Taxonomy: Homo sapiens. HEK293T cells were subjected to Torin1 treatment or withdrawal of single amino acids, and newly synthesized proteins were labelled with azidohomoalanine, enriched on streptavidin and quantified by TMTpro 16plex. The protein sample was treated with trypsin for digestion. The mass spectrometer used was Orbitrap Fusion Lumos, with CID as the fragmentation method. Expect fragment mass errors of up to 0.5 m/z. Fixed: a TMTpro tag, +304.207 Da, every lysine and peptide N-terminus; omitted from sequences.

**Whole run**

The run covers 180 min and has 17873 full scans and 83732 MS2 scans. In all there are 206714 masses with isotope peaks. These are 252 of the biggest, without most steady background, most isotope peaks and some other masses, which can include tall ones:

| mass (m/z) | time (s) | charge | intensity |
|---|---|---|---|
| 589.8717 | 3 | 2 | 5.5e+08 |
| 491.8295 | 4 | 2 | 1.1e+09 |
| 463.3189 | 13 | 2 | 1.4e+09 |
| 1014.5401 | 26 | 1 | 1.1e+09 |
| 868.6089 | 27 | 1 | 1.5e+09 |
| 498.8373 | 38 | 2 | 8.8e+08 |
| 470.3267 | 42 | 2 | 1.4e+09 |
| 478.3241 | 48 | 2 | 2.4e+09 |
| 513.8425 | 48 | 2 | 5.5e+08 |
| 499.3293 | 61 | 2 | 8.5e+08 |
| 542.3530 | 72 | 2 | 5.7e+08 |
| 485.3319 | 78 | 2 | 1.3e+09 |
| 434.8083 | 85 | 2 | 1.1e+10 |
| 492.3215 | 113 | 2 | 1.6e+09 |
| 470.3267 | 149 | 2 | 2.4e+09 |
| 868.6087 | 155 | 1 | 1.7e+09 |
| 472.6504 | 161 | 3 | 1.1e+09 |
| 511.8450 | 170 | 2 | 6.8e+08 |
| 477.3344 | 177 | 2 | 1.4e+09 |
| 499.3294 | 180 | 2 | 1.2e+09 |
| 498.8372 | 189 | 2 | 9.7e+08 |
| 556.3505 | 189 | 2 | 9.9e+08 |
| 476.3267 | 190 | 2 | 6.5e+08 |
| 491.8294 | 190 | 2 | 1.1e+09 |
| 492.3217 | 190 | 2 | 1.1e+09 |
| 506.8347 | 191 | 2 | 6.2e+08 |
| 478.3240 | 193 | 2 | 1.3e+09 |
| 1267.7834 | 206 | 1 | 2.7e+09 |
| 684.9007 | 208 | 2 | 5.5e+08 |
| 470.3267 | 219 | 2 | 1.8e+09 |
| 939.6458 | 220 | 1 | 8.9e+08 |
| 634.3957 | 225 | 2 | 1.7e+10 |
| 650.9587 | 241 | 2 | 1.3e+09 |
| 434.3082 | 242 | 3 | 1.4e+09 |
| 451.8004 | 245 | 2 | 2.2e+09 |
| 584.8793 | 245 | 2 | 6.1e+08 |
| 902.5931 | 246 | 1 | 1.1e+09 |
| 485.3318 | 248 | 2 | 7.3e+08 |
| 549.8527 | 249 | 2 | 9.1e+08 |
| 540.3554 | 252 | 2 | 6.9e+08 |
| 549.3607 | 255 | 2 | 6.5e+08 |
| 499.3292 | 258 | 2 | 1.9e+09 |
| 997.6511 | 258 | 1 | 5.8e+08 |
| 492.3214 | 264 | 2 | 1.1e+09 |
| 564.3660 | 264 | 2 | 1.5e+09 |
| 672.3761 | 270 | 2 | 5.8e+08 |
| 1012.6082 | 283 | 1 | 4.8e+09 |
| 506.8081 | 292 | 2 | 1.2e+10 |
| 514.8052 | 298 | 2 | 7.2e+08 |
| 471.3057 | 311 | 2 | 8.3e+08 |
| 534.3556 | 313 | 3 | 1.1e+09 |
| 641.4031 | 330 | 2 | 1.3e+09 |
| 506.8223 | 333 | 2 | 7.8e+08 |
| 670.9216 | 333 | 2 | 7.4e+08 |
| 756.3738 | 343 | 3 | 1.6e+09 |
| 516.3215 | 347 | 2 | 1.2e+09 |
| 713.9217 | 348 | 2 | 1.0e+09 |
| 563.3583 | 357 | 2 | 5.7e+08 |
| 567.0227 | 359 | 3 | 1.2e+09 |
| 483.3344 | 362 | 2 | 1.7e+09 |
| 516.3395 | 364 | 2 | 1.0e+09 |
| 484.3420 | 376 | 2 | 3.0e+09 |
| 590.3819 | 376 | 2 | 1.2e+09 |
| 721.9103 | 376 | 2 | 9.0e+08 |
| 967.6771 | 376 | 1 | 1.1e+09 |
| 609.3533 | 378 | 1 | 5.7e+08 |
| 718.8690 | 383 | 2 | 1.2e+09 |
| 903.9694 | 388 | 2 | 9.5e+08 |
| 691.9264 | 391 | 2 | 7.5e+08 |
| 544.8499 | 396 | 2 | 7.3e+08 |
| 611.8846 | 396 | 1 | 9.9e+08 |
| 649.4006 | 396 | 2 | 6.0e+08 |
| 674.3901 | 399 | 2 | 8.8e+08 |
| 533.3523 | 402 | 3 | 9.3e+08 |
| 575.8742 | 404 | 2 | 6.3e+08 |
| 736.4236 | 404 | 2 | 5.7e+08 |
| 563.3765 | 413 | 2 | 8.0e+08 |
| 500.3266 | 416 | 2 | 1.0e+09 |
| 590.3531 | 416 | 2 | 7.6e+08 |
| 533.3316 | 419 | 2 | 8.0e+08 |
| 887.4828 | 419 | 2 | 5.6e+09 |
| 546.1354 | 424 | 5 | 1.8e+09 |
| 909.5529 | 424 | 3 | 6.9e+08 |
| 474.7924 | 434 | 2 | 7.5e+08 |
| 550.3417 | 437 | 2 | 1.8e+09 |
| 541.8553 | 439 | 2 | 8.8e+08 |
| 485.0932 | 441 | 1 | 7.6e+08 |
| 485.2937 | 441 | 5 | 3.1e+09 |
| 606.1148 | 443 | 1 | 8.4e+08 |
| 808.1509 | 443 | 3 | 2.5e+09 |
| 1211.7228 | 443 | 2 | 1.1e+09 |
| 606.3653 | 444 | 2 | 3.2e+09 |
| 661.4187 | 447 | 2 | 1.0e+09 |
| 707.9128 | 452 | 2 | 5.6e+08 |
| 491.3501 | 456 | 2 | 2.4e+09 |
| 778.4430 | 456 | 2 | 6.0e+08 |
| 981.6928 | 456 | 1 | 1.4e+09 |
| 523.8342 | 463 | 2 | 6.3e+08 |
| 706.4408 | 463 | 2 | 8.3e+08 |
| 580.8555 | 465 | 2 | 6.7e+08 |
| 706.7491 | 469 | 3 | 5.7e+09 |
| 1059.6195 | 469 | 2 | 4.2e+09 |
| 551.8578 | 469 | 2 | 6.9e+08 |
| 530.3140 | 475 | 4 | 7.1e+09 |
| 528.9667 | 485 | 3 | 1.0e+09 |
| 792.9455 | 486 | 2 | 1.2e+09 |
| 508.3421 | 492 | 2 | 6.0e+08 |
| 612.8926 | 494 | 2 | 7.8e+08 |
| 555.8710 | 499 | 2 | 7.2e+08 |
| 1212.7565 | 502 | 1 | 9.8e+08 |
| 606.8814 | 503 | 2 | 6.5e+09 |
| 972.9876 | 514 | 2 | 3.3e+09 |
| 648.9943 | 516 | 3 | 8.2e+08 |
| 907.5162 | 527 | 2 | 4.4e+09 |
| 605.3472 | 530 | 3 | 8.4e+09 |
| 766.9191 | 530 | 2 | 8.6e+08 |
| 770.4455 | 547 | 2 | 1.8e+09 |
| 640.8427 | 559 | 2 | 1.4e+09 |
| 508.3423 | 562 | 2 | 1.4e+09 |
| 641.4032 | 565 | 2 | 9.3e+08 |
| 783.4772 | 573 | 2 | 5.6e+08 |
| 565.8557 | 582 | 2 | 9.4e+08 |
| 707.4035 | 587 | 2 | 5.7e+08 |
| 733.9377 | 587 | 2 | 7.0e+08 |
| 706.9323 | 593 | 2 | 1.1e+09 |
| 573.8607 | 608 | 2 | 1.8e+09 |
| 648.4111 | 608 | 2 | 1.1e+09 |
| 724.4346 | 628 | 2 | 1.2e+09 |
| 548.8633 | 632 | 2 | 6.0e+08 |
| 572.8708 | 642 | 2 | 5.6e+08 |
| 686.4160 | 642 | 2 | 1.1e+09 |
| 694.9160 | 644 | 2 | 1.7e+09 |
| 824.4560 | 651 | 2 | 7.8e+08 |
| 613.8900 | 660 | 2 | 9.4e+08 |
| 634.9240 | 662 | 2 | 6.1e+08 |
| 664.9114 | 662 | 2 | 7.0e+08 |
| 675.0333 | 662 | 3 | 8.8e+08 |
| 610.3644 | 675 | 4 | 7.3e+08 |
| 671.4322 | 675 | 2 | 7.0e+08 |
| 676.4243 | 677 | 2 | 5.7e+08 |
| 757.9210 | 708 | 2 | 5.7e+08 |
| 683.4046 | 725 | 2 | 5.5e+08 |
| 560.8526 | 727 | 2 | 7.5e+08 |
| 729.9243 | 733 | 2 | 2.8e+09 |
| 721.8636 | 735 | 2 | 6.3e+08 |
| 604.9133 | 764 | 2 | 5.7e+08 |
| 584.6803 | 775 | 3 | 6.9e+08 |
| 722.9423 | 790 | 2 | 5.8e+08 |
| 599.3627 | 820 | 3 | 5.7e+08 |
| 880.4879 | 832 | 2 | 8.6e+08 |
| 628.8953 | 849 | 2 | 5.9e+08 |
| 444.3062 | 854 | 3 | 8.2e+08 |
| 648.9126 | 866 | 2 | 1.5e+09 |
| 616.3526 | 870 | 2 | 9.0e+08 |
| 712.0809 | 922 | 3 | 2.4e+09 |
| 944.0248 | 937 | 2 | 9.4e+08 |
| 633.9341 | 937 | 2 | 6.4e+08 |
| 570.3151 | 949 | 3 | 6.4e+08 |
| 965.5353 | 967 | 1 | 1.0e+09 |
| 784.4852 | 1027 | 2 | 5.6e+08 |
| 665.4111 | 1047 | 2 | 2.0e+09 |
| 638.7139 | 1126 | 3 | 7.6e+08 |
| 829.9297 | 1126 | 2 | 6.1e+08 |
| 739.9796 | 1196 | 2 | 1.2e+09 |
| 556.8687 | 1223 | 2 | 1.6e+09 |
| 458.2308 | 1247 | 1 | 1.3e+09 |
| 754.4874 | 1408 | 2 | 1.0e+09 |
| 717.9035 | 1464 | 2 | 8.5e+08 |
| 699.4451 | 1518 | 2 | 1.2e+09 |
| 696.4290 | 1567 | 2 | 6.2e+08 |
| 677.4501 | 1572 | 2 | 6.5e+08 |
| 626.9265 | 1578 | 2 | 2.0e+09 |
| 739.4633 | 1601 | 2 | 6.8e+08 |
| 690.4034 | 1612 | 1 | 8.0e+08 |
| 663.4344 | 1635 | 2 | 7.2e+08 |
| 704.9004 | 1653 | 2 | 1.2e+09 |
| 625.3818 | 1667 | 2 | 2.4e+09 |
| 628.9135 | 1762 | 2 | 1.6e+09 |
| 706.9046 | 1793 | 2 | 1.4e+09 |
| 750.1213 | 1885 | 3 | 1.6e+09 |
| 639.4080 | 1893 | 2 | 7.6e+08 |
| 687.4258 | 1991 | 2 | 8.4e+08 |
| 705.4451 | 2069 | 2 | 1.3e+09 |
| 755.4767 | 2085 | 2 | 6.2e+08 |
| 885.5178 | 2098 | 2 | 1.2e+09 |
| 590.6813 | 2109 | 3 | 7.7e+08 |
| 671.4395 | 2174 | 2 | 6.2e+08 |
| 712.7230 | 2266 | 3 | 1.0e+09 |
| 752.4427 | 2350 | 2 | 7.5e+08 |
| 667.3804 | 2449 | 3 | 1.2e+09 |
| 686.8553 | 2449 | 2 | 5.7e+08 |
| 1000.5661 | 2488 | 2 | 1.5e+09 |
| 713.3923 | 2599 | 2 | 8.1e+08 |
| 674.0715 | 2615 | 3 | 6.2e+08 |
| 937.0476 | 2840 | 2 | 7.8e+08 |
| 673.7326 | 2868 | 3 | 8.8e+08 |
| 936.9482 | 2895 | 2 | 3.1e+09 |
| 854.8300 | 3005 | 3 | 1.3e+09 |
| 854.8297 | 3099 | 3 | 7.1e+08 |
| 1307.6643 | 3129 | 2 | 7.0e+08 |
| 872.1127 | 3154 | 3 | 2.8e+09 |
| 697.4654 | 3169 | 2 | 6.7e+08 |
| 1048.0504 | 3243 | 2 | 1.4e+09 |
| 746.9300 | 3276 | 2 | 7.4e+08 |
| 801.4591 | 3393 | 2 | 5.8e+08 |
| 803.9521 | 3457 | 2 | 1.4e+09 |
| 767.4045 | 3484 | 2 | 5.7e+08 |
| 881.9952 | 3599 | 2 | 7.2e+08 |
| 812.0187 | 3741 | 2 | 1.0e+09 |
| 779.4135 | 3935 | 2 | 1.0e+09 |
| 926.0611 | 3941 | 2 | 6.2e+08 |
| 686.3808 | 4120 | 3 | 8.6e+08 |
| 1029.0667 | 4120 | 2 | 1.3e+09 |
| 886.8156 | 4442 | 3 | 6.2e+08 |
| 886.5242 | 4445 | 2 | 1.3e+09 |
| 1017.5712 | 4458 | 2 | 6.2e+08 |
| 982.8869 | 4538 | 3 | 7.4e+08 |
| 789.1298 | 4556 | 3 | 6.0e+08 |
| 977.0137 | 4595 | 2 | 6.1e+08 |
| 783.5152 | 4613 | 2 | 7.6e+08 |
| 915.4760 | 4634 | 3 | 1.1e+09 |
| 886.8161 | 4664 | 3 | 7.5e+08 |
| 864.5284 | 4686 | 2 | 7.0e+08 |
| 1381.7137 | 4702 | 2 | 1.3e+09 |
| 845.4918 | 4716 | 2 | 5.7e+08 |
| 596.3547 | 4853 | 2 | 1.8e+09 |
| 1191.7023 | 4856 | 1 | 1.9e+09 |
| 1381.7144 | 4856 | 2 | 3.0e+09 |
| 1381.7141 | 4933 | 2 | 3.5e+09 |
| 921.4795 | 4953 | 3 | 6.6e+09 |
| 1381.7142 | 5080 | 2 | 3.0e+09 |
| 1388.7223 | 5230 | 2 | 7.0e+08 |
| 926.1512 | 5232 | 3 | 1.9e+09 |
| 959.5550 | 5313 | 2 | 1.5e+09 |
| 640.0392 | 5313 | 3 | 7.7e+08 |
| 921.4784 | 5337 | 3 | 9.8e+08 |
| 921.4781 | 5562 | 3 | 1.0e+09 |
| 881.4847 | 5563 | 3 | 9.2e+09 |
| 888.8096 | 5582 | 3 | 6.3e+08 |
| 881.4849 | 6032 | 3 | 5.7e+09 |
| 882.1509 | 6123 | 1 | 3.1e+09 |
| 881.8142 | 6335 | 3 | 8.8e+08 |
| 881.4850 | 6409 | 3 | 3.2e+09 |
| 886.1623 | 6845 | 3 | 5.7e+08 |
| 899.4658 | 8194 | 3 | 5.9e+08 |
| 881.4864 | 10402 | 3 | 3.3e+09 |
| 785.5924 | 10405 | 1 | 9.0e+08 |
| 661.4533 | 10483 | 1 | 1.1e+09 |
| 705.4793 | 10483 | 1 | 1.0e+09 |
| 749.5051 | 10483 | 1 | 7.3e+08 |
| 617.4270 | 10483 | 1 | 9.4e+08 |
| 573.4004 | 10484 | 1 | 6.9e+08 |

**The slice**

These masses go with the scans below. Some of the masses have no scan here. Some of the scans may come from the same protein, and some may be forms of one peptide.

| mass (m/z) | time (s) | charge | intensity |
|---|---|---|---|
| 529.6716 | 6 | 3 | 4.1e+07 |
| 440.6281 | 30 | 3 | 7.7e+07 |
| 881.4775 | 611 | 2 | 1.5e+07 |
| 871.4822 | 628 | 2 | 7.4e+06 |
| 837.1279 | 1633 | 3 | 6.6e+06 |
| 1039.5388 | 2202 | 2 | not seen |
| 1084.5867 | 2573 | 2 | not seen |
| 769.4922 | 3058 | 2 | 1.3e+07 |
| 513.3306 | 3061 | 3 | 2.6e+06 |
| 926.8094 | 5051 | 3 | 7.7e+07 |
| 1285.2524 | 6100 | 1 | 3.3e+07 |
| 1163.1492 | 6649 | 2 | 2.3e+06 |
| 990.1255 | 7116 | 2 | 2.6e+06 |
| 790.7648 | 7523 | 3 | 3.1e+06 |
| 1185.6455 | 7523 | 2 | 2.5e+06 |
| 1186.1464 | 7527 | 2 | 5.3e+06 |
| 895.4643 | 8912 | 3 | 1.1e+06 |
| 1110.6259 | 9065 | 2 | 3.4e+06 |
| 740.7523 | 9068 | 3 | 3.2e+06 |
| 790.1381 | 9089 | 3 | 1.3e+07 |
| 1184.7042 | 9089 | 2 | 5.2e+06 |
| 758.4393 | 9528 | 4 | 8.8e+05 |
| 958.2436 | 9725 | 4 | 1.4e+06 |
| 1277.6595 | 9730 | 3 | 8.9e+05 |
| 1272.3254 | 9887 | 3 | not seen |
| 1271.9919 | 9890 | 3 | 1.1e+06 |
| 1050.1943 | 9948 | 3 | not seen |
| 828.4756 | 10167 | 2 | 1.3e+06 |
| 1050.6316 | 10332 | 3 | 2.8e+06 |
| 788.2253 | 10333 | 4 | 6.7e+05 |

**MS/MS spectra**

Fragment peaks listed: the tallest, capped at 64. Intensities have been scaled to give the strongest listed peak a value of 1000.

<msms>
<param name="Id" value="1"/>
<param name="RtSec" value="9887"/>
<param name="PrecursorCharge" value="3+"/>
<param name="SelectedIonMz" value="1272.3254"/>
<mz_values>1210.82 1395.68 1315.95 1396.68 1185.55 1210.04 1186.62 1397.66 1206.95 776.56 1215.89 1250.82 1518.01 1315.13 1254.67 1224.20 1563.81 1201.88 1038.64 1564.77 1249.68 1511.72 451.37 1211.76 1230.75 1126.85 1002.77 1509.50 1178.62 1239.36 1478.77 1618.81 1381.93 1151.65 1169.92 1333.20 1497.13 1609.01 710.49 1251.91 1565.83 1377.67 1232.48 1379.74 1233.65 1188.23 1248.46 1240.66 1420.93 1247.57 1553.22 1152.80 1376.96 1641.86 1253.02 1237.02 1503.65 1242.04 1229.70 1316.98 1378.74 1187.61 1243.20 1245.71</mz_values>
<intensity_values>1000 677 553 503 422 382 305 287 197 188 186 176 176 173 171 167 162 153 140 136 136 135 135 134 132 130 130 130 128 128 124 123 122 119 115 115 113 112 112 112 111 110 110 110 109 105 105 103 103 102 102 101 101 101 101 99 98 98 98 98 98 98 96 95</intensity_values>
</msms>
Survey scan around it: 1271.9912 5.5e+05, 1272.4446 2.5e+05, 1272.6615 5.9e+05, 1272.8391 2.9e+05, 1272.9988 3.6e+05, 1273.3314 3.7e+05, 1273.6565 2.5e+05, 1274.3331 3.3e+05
Possible peptides:
* MYPTDDSAPLPAGTLDQPLFEVIQEAMQK with an M+1 precursor: 60%
* MYPTDDSAPLPAGTLDQ(deam)PLFEVIQEAMQK: 25%
Source protein: Glycogen debranching enzyme (AGL, P35573)
Peak labels, taking the likeliest candidate: 1395.68 [b10], 1396.68 [b10 iso1], 1185.55 [b8], 1210.04 [y19^2+], 1186.62 [b8 iso1], 1250.82 [y8], 1315.13 [y21^2+], 1254.67 [a9], 1563.81 [b12], 1038.64 [y6], 1564.77 [b12 iso1], 451.37 [y1], 1509.50 [y25^2+], 1151.65 [y7], 710.49 [y3], 1251.91 [y8 iso1], 1377.67 [b10-H2O], 1379.74 [y9], 1152.80 [y7 iso1], 1378.74 [b10-H2O iso1]

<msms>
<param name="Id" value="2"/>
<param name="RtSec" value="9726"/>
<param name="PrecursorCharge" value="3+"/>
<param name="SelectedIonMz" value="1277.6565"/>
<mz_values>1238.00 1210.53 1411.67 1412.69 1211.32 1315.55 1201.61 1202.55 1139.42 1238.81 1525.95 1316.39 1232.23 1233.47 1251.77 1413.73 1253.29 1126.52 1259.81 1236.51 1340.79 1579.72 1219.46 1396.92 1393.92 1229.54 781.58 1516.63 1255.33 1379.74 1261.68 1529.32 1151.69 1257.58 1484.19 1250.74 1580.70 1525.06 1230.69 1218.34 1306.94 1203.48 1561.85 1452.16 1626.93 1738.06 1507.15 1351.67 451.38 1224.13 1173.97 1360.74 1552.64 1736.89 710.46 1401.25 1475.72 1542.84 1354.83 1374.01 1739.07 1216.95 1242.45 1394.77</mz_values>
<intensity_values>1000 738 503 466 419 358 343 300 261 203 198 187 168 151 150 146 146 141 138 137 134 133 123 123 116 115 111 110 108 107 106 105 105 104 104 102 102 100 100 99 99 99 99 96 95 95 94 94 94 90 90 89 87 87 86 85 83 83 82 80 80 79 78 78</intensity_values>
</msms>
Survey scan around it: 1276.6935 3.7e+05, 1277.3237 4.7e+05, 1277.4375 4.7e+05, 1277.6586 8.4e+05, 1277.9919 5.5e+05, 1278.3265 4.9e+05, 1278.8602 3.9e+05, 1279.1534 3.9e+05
Possible peptides:
* M(ox)YPTDDSAPLPAGTLDQ(deam)PLFEVIQEAMQK: 75%
* M(ox)YPTDDSAPLPAGTLDQPLFEVIQEAMQK with an M+1 precursor: 10%
Source protein: Glycogen debranching enzyme (AGL, P35573)
Peak labels, taking the likeliest candidate: 1210.53 [y19^2+], 1411.67 [b10], 1412.69 [b10 iso1], 1315.55 [y21^2+], 1201.61 [b8], 1202.55 [b8 iso1], 1525.95 [b25^2+], 1126.52 [y17^2+], 1340.79 [b22^2+], 1579.72 [b12], 781.58 [y4], 1379.74 [y9], 1151.69 [y7], 1250.74 [y8], 1580.70 [b12 iso1], 1306.94 [y21-H2O^2+], 1452.16 [y24^2+ or b24-H2O^2+], 1626.93 [b27^2+], 1738.06 [y12 iso1], 1351.67 [y22^2+], 451.38 [y1], 1736.89 [y12], 710.46 [y3]

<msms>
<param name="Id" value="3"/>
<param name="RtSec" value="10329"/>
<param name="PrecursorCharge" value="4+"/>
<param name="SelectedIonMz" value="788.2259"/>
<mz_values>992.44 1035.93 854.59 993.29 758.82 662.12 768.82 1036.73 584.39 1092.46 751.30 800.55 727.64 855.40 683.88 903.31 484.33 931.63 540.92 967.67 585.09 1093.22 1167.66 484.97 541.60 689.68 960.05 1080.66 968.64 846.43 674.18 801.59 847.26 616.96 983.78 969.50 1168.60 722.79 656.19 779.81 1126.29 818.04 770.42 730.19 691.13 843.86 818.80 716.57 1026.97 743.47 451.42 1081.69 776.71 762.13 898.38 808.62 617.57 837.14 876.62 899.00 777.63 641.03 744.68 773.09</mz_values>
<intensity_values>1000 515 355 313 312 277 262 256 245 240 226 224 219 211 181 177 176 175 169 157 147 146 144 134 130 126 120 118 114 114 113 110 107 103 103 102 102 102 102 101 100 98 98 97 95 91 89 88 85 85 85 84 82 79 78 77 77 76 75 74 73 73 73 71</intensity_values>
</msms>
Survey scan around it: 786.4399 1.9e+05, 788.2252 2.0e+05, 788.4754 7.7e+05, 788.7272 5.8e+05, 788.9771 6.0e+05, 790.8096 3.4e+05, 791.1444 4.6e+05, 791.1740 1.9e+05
Possible peptides:
* SLDSFLLSPEAAVGLLKGTALVLAR: 90%
Source protein: Transportin-3 (TNPO3, Q9Y5L0)
Peak labels: 992.44 [y17^2+], 1035.93 [y18^2+], 854.59 [b5], 758.82 [y12^2+], 768.82 [b12^2+], 1092.46 [y19^2+], 800.55 [y8], 855.40 [b5 iso1], 903.31 [b15^2+], 967.67 [b6], 1167.66 [b8], 1080.66 [b7], 968.64 [b6 iso1], 801.59 [y8 iso1], 1168.60 [b8 iso1], 818.04 [b13^2+], 730.19 [y11^2+], 843.86 [y14^2+], 743.47 [y7], 1081.69 [b7 iso1]

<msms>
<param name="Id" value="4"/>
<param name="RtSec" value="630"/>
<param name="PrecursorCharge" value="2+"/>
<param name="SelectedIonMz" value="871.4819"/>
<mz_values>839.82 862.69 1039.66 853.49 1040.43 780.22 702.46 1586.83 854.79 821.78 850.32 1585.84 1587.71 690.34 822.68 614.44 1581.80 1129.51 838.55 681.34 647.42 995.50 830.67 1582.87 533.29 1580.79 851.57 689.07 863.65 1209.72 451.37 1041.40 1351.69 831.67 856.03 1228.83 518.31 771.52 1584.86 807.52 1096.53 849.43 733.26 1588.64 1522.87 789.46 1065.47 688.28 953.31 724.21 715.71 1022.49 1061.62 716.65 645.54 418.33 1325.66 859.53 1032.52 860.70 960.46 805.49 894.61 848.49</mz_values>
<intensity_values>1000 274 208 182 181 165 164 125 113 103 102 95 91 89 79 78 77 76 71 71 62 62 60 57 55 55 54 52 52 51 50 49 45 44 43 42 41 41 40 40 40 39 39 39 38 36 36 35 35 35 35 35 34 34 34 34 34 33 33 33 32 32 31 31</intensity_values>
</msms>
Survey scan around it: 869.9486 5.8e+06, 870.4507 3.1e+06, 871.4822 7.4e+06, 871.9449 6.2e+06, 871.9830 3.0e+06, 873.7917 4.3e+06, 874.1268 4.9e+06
Possible peptides:
* LDYQESPPGK: 90%
Source protein: Inter-alpha-trypsin inhibitor heavy chain H4 (ITIH4, Q3T052, Bos taurus), a common contaminant
Peak labels: 862.69 [prec-H2O^2+], 702.46 [y4], 533.29 [b2], 1209.72 [y8], 451.37 [y1], 771.52 [y5-H2O], 807.52 [b4-NH3], 789.46 [y5], 953.31 [b5], 1022.49 [b6-H2O], 418.33 [b1]

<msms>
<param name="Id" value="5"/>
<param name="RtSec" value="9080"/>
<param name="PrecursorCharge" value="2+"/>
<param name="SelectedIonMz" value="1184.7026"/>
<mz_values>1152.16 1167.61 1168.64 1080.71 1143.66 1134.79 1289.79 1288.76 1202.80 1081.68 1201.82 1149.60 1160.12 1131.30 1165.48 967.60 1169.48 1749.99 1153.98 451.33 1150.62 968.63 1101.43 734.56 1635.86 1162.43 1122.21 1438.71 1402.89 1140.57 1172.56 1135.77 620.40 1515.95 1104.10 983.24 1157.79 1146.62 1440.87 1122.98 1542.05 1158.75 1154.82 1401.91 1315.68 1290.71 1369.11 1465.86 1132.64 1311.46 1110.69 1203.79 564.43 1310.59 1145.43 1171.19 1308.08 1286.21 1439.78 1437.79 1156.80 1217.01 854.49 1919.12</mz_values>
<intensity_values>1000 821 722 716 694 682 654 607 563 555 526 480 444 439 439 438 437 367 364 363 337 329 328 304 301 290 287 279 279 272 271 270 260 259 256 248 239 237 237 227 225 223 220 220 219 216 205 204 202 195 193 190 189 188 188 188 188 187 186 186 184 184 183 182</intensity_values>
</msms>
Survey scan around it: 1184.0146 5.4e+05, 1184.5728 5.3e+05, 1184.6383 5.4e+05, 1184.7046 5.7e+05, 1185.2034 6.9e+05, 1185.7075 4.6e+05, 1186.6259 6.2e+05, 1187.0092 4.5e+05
Against scan 3, this peptide measures about 781.48 Da lighter. The peaks in common include that scan's b5, b6, b7 and b8.
Possible peptides:
* SLDSFLLSPEAAVGLLK: 99%
Source protein: Transportin-3 (TNPO3, Q9Y5L0)
Peak labels: 1167.61 [b8], 1168.64 [b8 iso1], 1080.71 [b7], 1288.76 [y10], 1081.68 [b7 iso1], 1201.82 [y9], 967.60 [b6], 451.33 [y1], 968.63 [b6 iso1], 734.56 [y4], 620.40 [b3], 1401.91 [y11], 564.43 [y2], 854.49 [b5]

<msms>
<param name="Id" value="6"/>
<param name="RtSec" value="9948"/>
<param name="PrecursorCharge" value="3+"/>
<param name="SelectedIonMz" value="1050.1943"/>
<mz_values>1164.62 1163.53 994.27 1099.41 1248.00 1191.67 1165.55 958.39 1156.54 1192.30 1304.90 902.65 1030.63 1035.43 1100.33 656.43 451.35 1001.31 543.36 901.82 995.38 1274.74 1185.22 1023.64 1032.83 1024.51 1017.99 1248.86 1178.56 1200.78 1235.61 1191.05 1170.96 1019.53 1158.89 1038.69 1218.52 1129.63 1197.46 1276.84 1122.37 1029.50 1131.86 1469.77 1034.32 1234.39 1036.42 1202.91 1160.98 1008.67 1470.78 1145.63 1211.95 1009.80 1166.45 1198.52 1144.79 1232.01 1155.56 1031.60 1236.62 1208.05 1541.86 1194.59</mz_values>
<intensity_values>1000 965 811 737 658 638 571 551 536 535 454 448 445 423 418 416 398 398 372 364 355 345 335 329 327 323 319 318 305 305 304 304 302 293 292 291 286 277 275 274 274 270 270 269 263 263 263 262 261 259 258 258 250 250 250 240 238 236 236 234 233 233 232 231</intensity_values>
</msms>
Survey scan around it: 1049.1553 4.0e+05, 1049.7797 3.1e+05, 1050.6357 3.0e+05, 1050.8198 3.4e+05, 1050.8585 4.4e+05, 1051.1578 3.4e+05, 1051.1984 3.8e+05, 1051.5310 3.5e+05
Possible peptides:
* YAETLFDILVAGGM(ox)LAPGGTLADDMMR: 90%
Source protein: eIF5-mimic protein 2 (BZW1, Q7L1Q6)
Peak labels: 1163.53 [y11], 1099.41 [b19^2+], 958.39 [b15^2+], 901.82 [b14^2+], 1191.05 [y23^2+], 1029.50 [b6], 1469.77 [b10], 1234.39 [y12], 1470.78 [b10 iso1], 1145.63 [y11-H2O], 1144.79 [b7]

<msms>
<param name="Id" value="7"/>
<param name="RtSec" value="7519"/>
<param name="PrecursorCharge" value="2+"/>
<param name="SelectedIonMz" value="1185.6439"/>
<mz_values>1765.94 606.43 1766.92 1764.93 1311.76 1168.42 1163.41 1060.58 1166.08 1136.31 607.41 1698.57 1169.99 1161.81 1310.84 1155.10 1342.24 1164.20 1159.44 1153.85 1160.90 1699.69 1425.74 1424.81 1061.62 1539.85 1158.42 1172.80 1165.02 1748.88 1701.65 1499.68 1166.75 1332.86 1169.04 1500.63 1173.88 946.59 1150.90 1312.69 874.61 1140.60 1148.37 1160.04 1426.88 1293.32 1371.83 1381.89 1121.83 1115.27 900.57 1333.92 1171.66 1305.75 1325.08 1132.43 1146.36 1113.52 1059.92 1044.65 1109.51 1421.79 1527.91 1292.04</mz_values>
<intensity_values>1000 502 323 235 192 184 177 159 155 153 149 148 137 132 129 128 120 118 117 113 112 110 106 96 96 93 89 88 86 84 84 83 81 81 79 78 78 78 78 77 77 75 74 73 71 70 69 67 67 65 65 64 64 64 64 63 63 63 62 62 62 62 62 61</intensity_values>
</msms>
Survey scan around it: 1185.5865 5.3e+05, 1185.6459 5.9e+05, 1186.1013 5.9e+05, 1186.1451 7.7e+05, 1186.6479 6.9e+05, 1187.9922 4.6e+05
Possible peptides:
* SVDPENNPTLVEVLEGVVR: 90%
Source protein: Transportin-3 (TNPO3, Q9Y5L0)
Peak labels: 606.43 [b3], 1764.93 [y16], 1060.58 [b7], 1310.84 [y12], 1425.74 [y13 iso1], 1424.81 [y13], 1061.62 [b7 iso1], 946.59 [b6], 1140.60 [b8-NH3], 1371.83 [b10], 900.57 [y8]

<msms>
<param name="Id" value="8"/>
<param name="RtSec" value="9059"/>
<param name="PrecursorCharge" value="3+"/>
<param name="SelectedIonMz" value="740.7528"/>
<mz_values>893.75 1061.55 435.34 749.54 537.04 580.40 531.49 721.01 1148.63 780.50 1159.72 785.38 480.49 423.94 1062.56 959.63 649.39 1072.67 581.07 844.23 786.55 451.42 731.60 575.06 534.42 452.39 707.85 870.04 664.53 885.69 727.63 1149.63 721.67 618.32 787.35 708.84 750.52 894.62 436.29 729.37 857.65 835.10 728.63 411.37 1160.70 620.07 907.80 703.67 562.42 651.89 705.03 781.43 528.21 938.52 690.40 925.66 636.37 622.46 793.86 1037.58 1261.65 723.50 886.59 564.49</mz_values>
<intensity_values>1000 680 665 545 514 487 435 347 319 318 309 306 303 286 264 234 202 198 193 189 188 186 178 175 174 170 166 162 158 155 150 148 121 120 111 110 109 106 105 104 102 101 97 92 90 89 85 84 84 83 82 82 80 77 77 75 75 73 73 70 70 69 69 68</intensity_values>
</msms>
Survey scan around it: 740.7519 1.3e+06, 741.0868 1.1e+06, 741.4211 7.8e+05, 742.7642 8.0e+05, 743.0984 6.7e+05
Possible peptides:
* FPSLPILSPALMDVPYR: 99%
Source protein: Glycogen debranching enzyme (AGL, P35573)
Peak labels: 893.75 [b14^2+], 1061.55 [y9], 435.34 [y3], 749.54 [b4], 537.04 [b7^2+], 580.40 [b8^2+], 531.49 [y9^2+], 721.01 [b11^2+], 1148.63 [y10], 780.50 [y6], 1159.72 [b8], 480.49 [b6^2+], 1062.56 [y9 iso1], 959.63 [b6], 649.39 [y5], 1072.67 [b7], 844.23 [b13^2+], 731.60 [b4-H2O], 575.06 [y10^2+], 534.42 [y4], 664.53 [b10^2+], 727.63 [y13-H2O^2+], 1149.63 [y10 iso1], 618.32 [b3-H2O], 750.52 [b4 iso1], 436.29 [y3 iso1], 835.10 [b13-H2O^2+], 1160.70 [b8 iso1], 620.07 [b9-H2O^2+], 781.43 [y6 iso1], 636.37 [b3], 622.46 [y11-H2O^2+], 1261.65 [y11]

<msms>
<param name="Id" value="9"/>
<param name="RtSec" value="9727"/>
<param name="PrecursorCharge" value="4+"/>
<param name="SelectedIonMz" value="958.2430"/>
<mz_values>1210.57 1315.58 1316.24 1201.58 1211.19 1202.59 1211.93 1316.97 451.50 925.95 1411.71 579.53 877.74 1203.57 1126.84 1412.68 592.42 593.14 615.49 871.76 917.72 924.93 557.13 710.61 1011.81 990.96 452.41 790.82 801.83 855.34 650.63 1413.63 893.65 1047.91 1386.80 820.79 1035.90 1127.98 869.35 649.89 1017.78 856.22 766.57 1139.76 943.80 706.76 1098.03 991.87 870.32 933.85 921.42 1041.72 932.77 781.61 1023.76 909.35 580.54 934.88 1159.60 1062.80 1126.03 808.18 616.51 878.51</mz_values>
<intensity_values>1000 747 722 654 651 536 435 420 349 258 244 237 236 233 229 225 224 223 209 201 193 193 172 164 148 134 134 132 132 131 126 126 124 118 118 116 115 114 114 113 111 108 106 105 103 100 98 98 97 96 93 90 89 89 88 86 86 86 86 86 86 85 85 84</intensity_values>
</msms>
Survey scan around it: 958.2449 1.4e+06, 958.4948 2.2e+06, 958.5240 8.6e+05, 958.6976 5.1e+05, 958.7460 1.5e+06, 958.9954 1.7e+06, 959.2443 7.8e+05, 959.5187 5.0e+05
Possible peptides:
* M(ox)YPTDDSAPLPAGTLDQPLFEVIQEAMQK: 99%
Source protein: Glycogen debranching enzyme (AGL, P35573)
Peak labels: 1210.57 [y19^2+], 1315.58 [y21^2+], 1201.58 [b8], 1202.59 [b8 iso1], 451.50 [y1], 579.53 [y2], 615.49 [b2], 710.61 [y3], 990.96 [y14^2+], 893.65 [y5-NH3], 820.79 [y11^2+], 869.35 [y12^2+ or b14^2+], 1098.03 [y16^2+], 781.61 [y4], 580.54 [y2 iso1], 616.51 [b2 iso1]

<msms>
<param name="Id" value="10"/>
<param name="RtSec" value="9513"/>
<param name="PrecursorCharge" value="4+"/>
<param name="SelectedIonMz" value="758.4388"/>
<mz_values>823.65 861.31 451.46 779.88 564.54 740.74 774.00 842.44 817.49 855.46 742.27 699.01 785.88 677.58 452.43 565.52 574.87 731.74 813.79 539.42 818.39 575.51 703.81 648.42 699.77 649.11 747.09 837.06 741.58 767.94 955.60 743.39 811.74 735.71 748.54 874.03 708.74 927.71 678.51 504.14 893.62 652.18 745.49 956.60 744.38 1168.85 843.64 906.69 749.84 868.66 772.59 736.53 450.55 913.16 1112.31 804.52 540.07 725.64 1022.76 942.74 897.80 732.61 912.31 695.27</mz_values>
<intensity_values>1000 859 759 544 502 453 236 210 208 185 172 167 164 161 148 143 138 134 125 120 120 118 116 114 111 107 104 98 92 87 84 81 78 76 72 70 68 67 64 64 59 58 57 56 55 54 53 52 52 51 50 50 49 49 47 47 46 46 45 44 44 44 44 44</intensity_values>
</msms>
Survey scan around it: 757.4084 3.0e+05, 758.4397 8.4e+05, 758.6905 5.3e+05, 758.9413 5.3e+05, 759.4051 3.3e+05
Possible peptides:
* QYSPLLAAFTTQGQSELTLLLK: 90%
Source protein: eIF5-mimic protein 2 (BZW1, Q7L1Q6)
Peak labels: 451.46 [y1], 564.54 [y2], 740.74 [b11-H2O^2+], 842.44 [b13^2+], 677.58 [y3], 452.43 [y1 iso1], 565.52 [y2 iso1], 813.79 [b12^2+], 703.81 [y10^2+], 767.94 [y11^2+], 678.51 [y3 iso1], 893.62 [b5], 868.66 [y13^2+]

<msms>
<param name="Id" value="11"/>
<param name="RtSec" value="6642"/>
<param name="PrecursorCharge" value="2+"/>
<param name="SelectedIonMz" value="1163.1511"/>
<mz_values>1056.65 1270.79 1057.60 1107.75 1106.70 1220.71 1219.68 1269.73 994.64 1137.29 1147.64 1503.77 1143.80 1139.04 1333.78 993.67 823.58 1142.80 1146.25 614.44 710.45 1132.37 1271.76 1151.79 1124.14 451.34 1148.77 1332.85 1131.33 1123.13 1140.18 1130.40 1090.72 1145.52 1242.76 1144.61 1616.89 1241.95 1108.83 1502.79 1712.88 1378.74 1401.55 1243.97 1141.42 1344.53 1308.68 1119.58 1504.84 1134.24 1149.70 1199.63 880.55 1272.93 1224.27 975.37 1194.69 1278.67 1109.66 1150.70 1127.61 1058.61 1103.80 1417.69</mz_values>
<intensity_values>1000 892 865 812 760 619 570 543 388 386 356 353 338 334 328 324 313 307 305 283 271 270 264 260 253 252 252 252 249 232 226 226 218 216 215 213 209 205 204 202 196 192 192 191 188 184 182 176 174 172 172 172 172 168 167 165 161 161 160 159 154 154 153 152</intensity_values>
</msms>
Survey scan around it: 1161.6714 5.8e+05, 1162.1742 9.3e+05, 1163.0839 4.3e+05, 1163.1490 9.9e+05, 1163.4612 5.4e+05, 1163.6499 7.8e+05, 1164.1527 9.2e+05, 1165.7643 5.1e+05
Possible peptides:
* ELYLGLLYPTEDYK: 90%
Source protein: Trafficking protein particle complex subunit 2-like protein (TRAPPC2L, Q9UL33)
Peak labels: 1056.65 [y6], 1106.70 [b7], 1219.68 [y7], 1269.73 [b8], 993.67 [b6], 823.58 [b4], 614.44 [y2], 710.45 [b3], 451.34 [y1], 1332.85 [y8], 1502.79 [y10], 880.55 [b5]

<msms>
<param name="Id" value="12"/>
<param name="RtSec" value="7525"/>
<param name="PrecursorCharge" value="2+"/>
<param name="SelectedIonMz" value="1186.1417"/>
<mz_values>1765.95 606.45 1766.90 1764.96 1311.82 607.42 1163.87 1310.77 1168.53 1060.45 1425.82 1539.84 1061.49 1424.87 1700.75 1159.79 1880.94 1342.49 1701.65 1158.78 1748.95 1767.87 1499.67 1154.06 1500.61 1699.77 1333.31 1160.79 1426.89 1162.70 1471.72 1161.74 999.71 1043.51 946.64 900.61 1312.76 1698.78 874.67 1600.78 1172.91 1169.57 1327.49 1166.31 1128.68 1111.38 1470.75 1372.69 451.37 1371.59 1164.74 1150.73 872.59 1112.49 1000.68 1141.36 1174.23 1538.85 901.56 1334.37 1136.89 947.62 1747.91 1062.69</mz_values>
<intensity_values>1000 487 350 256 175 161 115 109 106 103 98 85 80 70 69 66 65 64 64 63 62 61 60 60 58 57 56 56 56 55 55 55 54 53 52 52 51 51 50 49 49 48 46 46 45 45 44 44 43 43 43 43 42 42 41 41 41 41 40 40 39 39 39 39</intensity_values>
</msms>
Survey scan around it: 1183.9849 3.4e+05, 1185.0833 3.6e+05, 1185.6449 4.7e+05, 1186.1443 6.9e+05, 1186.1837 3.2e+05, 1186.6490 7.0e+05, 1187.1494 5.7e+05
Possible peptides:
* SVDPEN(deam)NPTLVEVLEGVVR: 40%
* SVDPENN(deam)PTLVEVLEGVVR: 35%
Source protein: Transportin-3 (TNPO3, Q9Y5L0), if the peptide is right
Peak labels, taking the likeliest candidate: 1765.95 [y16], 606.45 [b3], 1766.90 [y16 iso1], 1310.77 [y12], 1539.84 [y14], 1061.49 [b7], 1424.87 [y13], 1880.94 [y17], 1748.95 [y16-NH3], 1471.72 [b11], 999.71 [y9], 1043.51 [b7-H2O], 900.61 [y8], 1600.78 [b12], 1372.69 [b10], 1000.68 [y9 iso1], 1747.91 [y16-H2O]

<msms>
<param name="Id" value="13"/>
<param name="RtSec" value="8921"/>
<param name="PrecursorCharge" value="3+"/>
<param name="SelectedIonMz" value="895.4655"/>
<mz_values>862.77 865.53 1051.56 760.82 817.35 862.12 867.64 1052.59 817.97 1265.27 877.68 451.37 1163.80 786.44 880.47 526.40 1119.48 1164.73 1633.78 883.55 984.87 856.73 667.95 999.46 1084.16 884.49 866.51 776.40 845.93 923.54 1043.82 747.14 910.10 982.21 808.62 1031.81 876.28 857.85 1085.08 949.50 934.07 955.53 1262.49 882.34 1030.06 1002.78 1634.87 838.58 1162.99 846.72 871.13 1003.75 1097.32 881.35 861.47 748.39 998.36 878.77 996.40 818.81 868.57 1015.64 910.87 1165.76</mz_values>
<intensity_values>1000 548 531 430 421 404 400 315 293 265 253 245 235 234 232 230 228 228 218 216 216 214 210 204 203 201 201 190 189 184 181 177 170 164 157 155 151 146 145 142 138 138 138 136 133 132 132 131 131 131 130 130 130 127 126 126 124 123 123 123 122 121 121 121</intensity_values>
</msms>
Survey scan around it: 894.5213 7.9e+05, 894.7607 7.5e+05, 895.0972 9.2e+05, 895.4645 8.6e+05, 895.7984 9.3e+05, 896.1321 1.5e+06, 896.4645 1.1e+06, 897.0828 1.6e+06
Possible peptides:
* GFNYHQGPEWLWPIGYFLR: 90%
Source protein: Glycogen debranching enzyme (AGL, P35573)
Peak labels: 865.53 [y7], 1051.56 [y8 or b6], 760.82 [b10^2+], 817.35 [b11^2+ or y13^2+], 786.44 [b4], 526.40 [b6^2+ or y8^2+], 1633.78 [y13 or b11], 667.95 [b9^2+], 866.51 [y7 iso1], 923.54 [b5], 808.62 [b11-H2O^2+ or y13-H2O^2+], 1031.81 [y16^2+], 1015.64 [b14^2+]

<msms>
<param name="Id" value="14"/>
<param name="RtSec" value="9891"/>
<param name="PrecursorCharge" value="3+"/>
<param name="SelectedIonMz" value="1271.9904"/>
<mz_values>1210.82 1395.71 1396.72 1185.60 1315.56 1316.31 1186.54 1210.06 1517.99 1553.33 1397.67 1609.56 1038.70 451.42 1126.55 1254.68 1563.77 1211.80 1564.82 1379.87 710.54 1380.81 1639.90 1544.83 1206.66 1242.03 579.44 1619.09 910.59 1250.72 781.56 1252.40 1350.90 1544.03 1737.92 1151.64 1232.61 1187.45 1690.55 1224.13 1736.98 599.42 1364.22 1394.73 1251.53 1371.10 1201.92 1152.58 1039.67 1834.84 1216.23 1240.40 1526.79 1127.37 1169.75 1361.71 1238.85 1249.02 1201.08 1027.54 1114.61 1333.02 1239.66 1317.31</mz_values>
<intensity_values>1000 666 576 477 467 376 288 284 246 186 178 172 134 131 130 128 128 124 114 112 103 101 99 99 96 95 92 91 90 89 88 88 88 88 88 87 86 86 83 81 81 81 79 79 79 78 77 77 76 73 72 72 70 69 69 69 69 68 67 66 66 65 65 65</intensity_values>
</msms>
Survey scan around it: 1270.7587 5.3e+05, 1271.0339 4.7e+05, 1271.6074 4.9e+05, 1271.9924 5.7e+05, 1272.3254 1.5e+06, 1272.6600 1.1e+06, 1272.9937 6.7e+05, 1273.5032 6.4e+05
Against scan 9, the neutral mass is about 15.99 Da lighter. Shared peaks include that scan's y1, y2, y3, y4 and y21^2+. Moved by the same mass: that scan's b2 to 599.42, b8 to 1185.60.
Possible peptides:
* MYPTDDSAPLPAGTLDQPLFEVIQEAMQK: 99%
Source protein: Glycogen debranching enzyme (AGL, P35573)
Peak labels: 1395.71 [b10], 1396.72 [b10 iso1], 1185.60 [b8], 1315.56 [y21^2+], 1186.54 [b8 iso1], 1609.56 [b27-H2O^2+], 1038.70 [y6], 451.42 [y1], 1126.55 [y17^2+], 1254.68 [a9], 1563.77 [b12], 1564.82 [b12 iso1], 1379.87 [y9], 710.54 [y3], 1380.81 [y9 iso1], 1639.90 [y11], 579.44 [y2], 910.59 [y5], 1250.72 [y8], 781.56 [y4], 1350.90 [y22^2+], 1544.03 [b26-H2O^2+], 1737.92 [y12 iso1], 1151.64 [y7], 1736.98 [y12], 599.42 [b2], 1394.73 [y23^2+], 1251.53 [y8 iso1], 1152.58 [y7 iso1], 1834.84 [b15], 1526.79 [y10], 1361.71 [y9-H2O], 1027.54 [b6], 1114.61 [b7]

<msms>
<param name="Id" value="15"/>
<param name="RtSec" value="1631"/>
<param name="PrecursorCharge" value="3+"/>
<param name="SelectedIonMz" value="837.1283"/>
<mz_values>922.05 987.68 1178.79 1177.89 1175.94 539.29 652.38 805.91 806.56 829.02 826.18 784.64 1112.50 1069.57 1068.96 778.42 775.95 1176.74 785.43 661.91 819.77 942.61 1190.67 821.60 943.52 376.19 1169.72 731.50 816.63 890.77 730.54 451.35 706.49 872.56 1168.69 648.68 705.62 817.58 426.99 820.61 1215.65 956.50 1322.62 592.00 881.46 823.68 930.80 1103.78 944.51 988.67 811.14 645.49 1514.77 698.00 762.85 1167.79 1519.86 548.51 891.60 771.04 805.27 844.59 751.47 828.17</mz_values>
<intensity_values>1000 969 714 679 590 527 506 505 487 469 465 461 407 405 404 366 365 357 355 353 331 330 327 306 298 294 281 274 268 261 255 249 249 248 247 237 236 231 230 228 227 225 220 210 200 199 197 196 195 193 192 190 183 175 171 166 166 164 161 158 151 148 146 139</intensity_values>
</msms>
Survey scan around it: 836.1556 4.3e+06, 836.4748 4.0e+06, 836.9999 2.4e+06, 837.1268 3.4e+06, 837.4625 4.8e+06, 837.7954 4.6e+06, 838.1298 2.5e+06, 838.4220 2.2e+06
Possible peptides:
* KDENSINGTPDITVEIR: 95%
Source protein: Glycogen debranching enzyme (AGL, P35573)
Peak labels: 784.64 [b9^2+], 942.61 [y8], 890.77 [b11^2+], 730.54 [y6], 648.68 [b6^2+], 705.62 [b7^2+], 426.99 [b2^2+], 592.00 [b5^2+], 881.46 [b11-H2O^2+], 548.51 [b4^2+]

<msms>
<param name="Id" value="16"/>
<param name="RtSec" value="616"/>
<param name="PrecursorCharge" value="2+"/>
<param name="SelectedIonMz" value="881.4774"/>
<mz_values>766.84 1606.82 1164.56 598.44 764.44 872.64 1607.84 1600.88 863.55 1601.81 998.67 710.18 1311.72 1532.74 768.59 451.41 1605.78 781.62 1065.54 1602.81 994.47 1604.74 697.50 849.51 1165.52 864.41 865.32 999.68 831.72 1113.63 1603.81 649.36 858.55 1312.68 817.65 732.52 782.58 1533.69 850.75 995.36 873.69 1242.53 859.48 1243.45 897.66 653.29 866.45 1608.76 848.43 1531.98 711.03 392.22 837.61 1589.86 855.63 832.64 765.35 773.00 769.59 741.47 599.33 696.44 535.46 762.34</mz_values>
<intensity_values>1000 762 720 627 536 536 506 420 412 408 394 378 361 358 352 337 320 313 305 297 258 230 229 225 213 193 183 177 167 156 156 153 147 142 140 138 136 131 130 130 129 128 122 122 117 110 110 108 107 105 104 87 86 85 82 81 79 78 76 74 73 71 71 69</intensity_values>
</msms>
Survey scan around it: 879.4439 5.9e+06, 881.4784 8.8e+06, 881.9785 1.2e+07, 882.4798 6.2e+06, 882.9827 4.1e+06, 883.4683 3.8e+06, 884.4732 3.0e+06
Possible peptides:
* SQEDTEAVFK: 99%
Source protein: U3 small nucleolar RNA-associated protein 6 homolog (UTP6, Q9NYH9)
Peak labels: 1164.56 [b8], 598.44 [y2], 764.44 [b4], 872.64 [prec-H2O^2+], 998.67 [y6], 1311.72 [b9], 768.59 [y4], 451.41 [y1], 1065.54 [b7], 994.47 [b6], 697.50 [y3], 1165.52 [b8 iso1], 999.68 [y6 iso1], 1113.63 [y7], 649.36 [b3], 1312.68 [b9 iso1], 995.36 [b6 iso1], 897.66 [y5], 848.43 [b5-NH3], 392.22 [b1], 765.35 [b4 iso1], 769.59 [y4 iso1], 599.33 [y2 iso1]

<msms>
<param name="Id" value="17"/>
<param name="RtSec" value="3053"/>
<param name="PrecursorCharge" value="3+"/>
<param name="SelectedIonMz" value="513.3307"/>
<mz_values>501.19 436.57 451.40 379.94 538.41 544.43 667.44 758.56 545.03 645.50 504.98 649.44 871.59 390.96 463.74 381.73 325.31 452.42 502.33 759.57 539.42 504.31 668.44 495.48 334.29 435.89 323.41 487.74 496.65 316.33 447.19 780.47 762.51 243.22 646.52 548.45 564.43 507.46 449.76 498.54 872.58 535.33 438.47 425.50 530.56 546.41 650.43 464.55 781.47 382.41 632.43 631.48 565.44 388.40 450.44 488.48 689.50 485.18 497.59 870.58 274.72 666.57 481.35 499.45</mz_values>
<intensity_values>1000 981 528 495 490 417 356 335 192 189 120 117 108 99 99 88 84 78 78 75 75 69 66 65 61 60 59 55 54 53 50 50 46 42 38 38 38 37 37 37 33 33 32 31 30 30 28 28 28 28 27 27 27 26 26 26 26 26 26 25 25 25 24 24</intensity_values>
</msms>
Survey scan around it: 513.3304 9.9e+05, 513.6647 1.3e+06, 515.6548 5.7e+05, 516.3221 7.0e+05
Possible peptides:
* LQVLIESK: 95%
Source protein: U3 small nucleolar RNA-associated protein 6 homolog (UTP6, Q9NYH9)
Peak labels: 501.19 [b6^2+], 436.57 [b5^2+], 451.40 [y1], 379.94 [b4^2+], 538.41 [y2], 544.43 [b7^2+], 667.44 [y3], 758.56 [b4], 645.50 [b3], 649.44 [y3-H2O], 871.59 [b5], 390.96 [y4^2+], 381.73 [y4-H2O^2+], 452.42 [y1 iso1], 759.57 [b4 iso1], 539.42 [y2 iso1], 668.44 [y3 iso1], 780.47 [y4], 646.52 [b3 iso1], 872.58 [b5 iso1], 546.41 [b2], 781.47 [y4 iso1]

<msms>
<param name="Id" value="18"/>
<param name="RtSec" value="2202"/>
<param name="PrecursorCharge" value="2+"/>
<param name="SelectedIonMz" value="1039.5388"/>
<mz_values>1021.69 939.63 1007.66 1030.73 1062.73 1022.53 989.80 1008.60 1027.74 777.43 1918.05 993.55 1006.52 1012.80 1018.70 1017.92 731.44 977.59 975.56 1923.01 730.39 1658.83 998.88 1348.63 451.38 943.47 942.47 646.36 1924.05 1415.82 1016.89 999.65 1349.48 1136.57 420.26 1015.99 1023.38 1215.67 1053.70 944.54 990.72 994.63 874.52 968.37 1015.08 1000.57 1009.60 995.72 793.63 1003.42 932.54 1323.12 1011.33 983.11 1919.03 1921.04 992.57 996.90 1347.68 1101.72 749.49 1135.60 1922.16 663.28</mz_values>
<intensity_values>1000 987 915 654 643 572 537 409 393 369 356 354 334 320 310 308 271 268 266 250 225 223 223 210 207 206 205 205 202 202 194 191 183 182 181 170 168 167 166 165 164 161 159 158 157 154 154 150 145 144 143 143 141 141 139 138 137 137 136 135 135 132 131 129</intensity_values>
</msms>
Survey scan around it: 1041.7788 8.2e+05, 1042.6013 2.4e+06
Possible peptides: no reliable match

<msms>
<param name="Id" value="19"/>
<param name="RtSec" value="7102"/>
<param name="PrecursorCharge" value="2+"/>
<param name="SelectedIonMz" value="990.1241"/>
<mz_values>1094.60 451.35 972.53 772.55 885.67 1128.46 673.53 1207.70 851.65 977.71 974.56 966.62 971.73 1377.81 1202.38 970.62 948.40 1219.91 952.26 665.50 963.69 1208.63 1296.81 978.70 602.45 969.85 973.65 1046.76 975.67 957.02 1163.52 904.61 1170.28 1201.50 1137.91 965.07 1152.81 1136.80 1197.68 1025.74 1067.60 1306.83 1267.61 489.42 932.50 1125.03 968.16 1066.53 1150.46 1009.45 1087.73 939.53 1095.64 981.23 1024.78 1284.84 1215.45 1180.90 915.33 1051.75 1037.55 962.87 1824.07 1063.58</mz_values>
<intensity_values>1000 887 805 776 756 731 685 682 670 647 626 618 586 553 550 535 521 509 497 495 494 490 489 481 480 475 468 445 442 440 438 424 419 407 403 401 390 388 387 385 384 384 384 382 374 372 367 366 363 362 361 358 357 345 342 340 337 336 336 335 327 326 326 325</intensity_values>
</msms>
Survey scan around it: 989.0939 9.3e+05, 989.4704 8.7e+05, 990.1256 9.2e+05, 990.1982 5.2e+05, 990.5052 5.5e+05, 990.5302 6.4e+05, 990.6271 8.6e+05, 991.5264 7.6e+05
Possible peptides:
* ALLAVIGADSVTLK: 99%
Source protein: U3 small nucleolar RNA-associated protein 6 homolog (UTP6, Q9NYH9)
Peak labels: 1094.60 [y8], 451.35 [y1], 772.55 [b5], 885.67 [b6], 673.53 [b4], 1207.70 [y9], 851.65 [y5], 966.62 [y6], 1377.81 [y11], 665.50 [y3], 1208.63 [y9 iso1], 1296.81 [b11-H2O], 602.45 [b3], 1306.83 [y10], 489.42 [b2], 1095.64 [y8 iso1], 981.23 [prec-H2O^2+], 1037.55 [y7]

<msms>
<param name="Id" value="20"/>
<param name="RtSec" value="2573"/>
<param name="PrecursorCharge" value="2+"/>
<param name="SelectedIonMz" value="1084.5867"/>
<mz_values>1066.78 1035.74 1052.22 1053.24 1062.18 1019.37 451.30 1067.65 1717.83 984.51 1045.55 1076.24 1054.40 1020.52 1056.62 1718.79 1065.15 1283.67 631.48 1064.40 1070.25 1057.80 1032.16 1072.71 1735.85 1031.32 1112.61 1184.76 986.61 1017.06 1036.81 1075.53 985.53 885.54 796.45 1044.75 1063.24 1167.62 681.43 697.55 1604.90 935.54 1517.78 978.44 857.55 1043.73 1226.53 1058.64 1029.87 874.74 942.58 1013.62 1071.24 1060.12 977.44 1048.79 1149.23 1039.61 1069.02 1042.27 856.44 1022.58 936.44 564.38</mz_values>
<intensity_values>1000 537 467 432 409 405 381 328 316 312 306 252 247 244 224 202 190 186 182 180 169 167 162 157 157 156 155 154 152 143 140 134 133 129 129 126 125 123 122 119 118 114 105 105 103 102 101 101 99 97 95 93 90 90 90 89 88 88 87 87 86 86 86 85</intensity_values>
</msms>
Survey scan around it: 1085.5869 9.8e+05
Possible peptides:
* QMSSFVQNGSTFVK: 99%
Source protein: Glycogen debranching enzyme (AGL, P35573)
Peak labels: 451.30 [y1], 1717.83 [b13], 984.51 [b6], 1056.62 [y7], 1718.79 [b13 iso1], 1283.67 [y9 or b9], 1057.80 [y7 iso1], 1735.85 [y13], 1112.61 [b7], 1184.76 [y8], 1075.53 [prec-H2O^2+], 985.53 [b6 iso1], 885.54 [y5], 1167.62 [y8-NH3], 697.55 [y3], 1604.90 [y12], 1517.78 [y11], 1226.53 [b8], 942.58 [y6], 1039.61 [y7-NH3], 564.38 [b2]

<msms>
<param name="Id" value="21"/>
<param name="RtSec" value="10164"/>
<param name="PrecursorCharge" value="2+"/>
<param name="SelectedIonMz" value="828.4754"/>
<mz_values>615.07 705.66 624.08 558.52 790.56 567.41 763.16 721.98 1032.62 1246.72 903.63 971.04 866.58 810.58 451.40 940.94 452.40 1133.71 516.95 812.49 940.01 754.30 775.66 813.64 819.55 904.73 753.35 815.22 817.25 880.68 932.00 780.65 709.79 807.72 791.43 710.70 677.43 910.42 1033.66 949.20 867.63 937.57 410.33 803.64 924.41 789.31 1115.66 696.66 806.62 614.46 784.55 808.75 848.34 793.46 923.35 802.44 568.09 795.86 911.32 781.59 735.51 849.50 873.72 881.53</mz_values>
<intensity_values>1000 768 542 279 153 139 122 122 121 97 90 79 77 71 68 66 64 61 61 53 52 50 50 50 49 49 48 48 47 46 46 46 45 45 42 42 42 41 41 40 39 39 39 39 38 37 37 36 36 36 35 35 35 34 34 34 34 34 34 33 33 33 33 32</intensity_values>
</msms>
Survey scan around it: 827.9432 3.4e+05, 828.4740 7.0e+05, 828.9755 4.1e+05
Possible peptides:
* SIATILETLYDL: 99%
Source protein: Glycogen debranching enzyme (AGL, P35573)
Peak labels: 558.52 [b3-H2O], 790.56 [b5], 1032.62 [b7], 1246.72 [b9 or y11-H2O], 903.63 [b6], 866.58 [y7], 819.55 [prec-H2O^2+], 904.73 [b6 iso1], 753.35 [y6], 791.43 [b5 iso1], 677.43 [b4], 1033.66 [b7 iso1], 867.63 [y7 iso1], 410.33 [y3], 1115.66 [b8-H2O]

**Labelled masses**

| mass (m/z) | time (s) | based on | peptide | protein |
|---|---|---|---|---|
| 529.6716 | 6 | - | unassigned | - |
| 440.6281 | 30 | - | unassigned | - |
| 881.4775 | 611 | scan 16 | SQEDTEAVFK | UTP6 |
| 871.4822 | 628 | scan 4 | LDYQESPPGK | ITIH4 of Bos taurus, a contaminant |
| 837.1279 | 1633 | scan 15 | KDENSINGTPDITVEIR | AGL |
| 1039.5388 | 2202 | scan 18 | unassigned | - |
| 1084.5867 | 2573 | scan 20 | QMSSFVQNGSTFVK | AGL |
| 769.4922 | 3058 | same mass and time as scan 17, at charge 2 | LQVLIESK | UTP6 |
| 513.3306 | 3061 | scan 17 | LQVLIESK | UTP6 |
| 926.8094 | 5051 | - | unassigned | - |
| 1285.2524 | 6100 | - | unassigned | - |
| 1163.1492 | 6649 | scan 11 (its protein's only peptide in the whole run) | ELYLGLLYPTEDYK | TRAPPC2L (rests on one peptide) |
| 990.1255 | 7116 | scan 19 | ALLAVIGADSVTLK | UTP6 |
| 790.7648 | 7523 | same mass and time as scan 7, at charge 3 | SVDPENNPTLVEVLEGVVR | TNPO3 |
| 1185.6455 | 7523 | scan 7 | SVDPENNPTLVEVLEGVVR | TNPO3 |
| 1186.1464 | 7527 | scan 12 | SVDPEN(deam)NPTLVEVLEGVVR (only a guess) | TNPO3, if the peptide is right |
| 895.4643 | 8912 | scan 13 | GFNYHQGPEWLWPIGYFLR | AGL |
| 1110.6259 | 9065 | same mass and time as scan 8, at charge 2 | FPSLPILSPALMDVPYR | AGL |
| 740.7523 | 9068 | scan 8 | FPSLPILSPALMDVPYR | AGL |
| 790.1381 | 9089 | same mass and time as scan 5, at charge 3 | SLDSFLLSPEAAVGLLK | TNPO3 |
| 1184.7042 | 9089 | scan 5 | SLDSFLLSPEAAVGLLK | TNPO3 |
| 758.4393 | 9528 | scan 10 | QYSPLLAAFTTQGQSELTLLLK | BZW1 |
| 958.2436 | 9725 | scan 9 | M(ox)YPTDDSAPLPAGTLDQPLFEVIQEAMQK | AGL |
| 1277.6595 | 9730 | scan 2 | M(ox)YPTDDSAPLPAGTLDQ(deam)PLFEVIQEAMQK (uncertain) | AGL |
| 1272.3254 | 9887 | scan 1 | MYPTDDSAPLPAGTLDQPLFEVIQEAMQK with an M+1 precursor (uncertain) | AGL |
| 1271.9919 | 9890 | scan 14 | MYPTDDSAPLPAGTLDQPLFEVIQEAMQK | AGL |
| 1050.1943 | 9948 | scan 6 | YAETLFDILVAGGM(ox)LAPGGTLADDMMR | BZW1 |
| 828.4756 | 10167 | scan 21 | SIATILETLYDL | AGL |
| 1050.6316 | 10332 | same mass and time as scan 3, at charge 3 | SLDSFLLSPEAAVGLLKGTALVLAR | TNPO3 |
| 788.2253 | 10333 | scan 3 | SLDSFLLSPEAAVGLLKGTALVLAR | TNPO3 |

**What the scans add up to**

- Scans 1, 2, 8, 9, 13, 14, 15, 20 and 21: 6 peptides of Glycogen debranching enzyme (AGL, P35573). These scans cover residues 791-807, 1025-1038, 1053-1069, 1182-1210, 1442-1460 and 1521-1532 of its 1532 residues.
- Scans 3, 5 and 7: 3 peptides of Transportin-3 (TNPO3, Q9Y5L0). These scans cover residues 450-468 and 547-571 of its 923 residues. Scan 12 may belong here too.
- Scans 6 and 10: 2 peptides of eIF5-mimic protein 2 (BZW1, Q7L1Q6). These scans cover residues 66-92 and 323-344 of its 419 residues.
- Scans 16, 17 and 19: 3 peptides of U3 small nucleolar RNA-associated protein 6 homolog (UTP6, Q9NYH9). These scans cover residues 410-417, 453-462 and 464-477 of its 597 residues.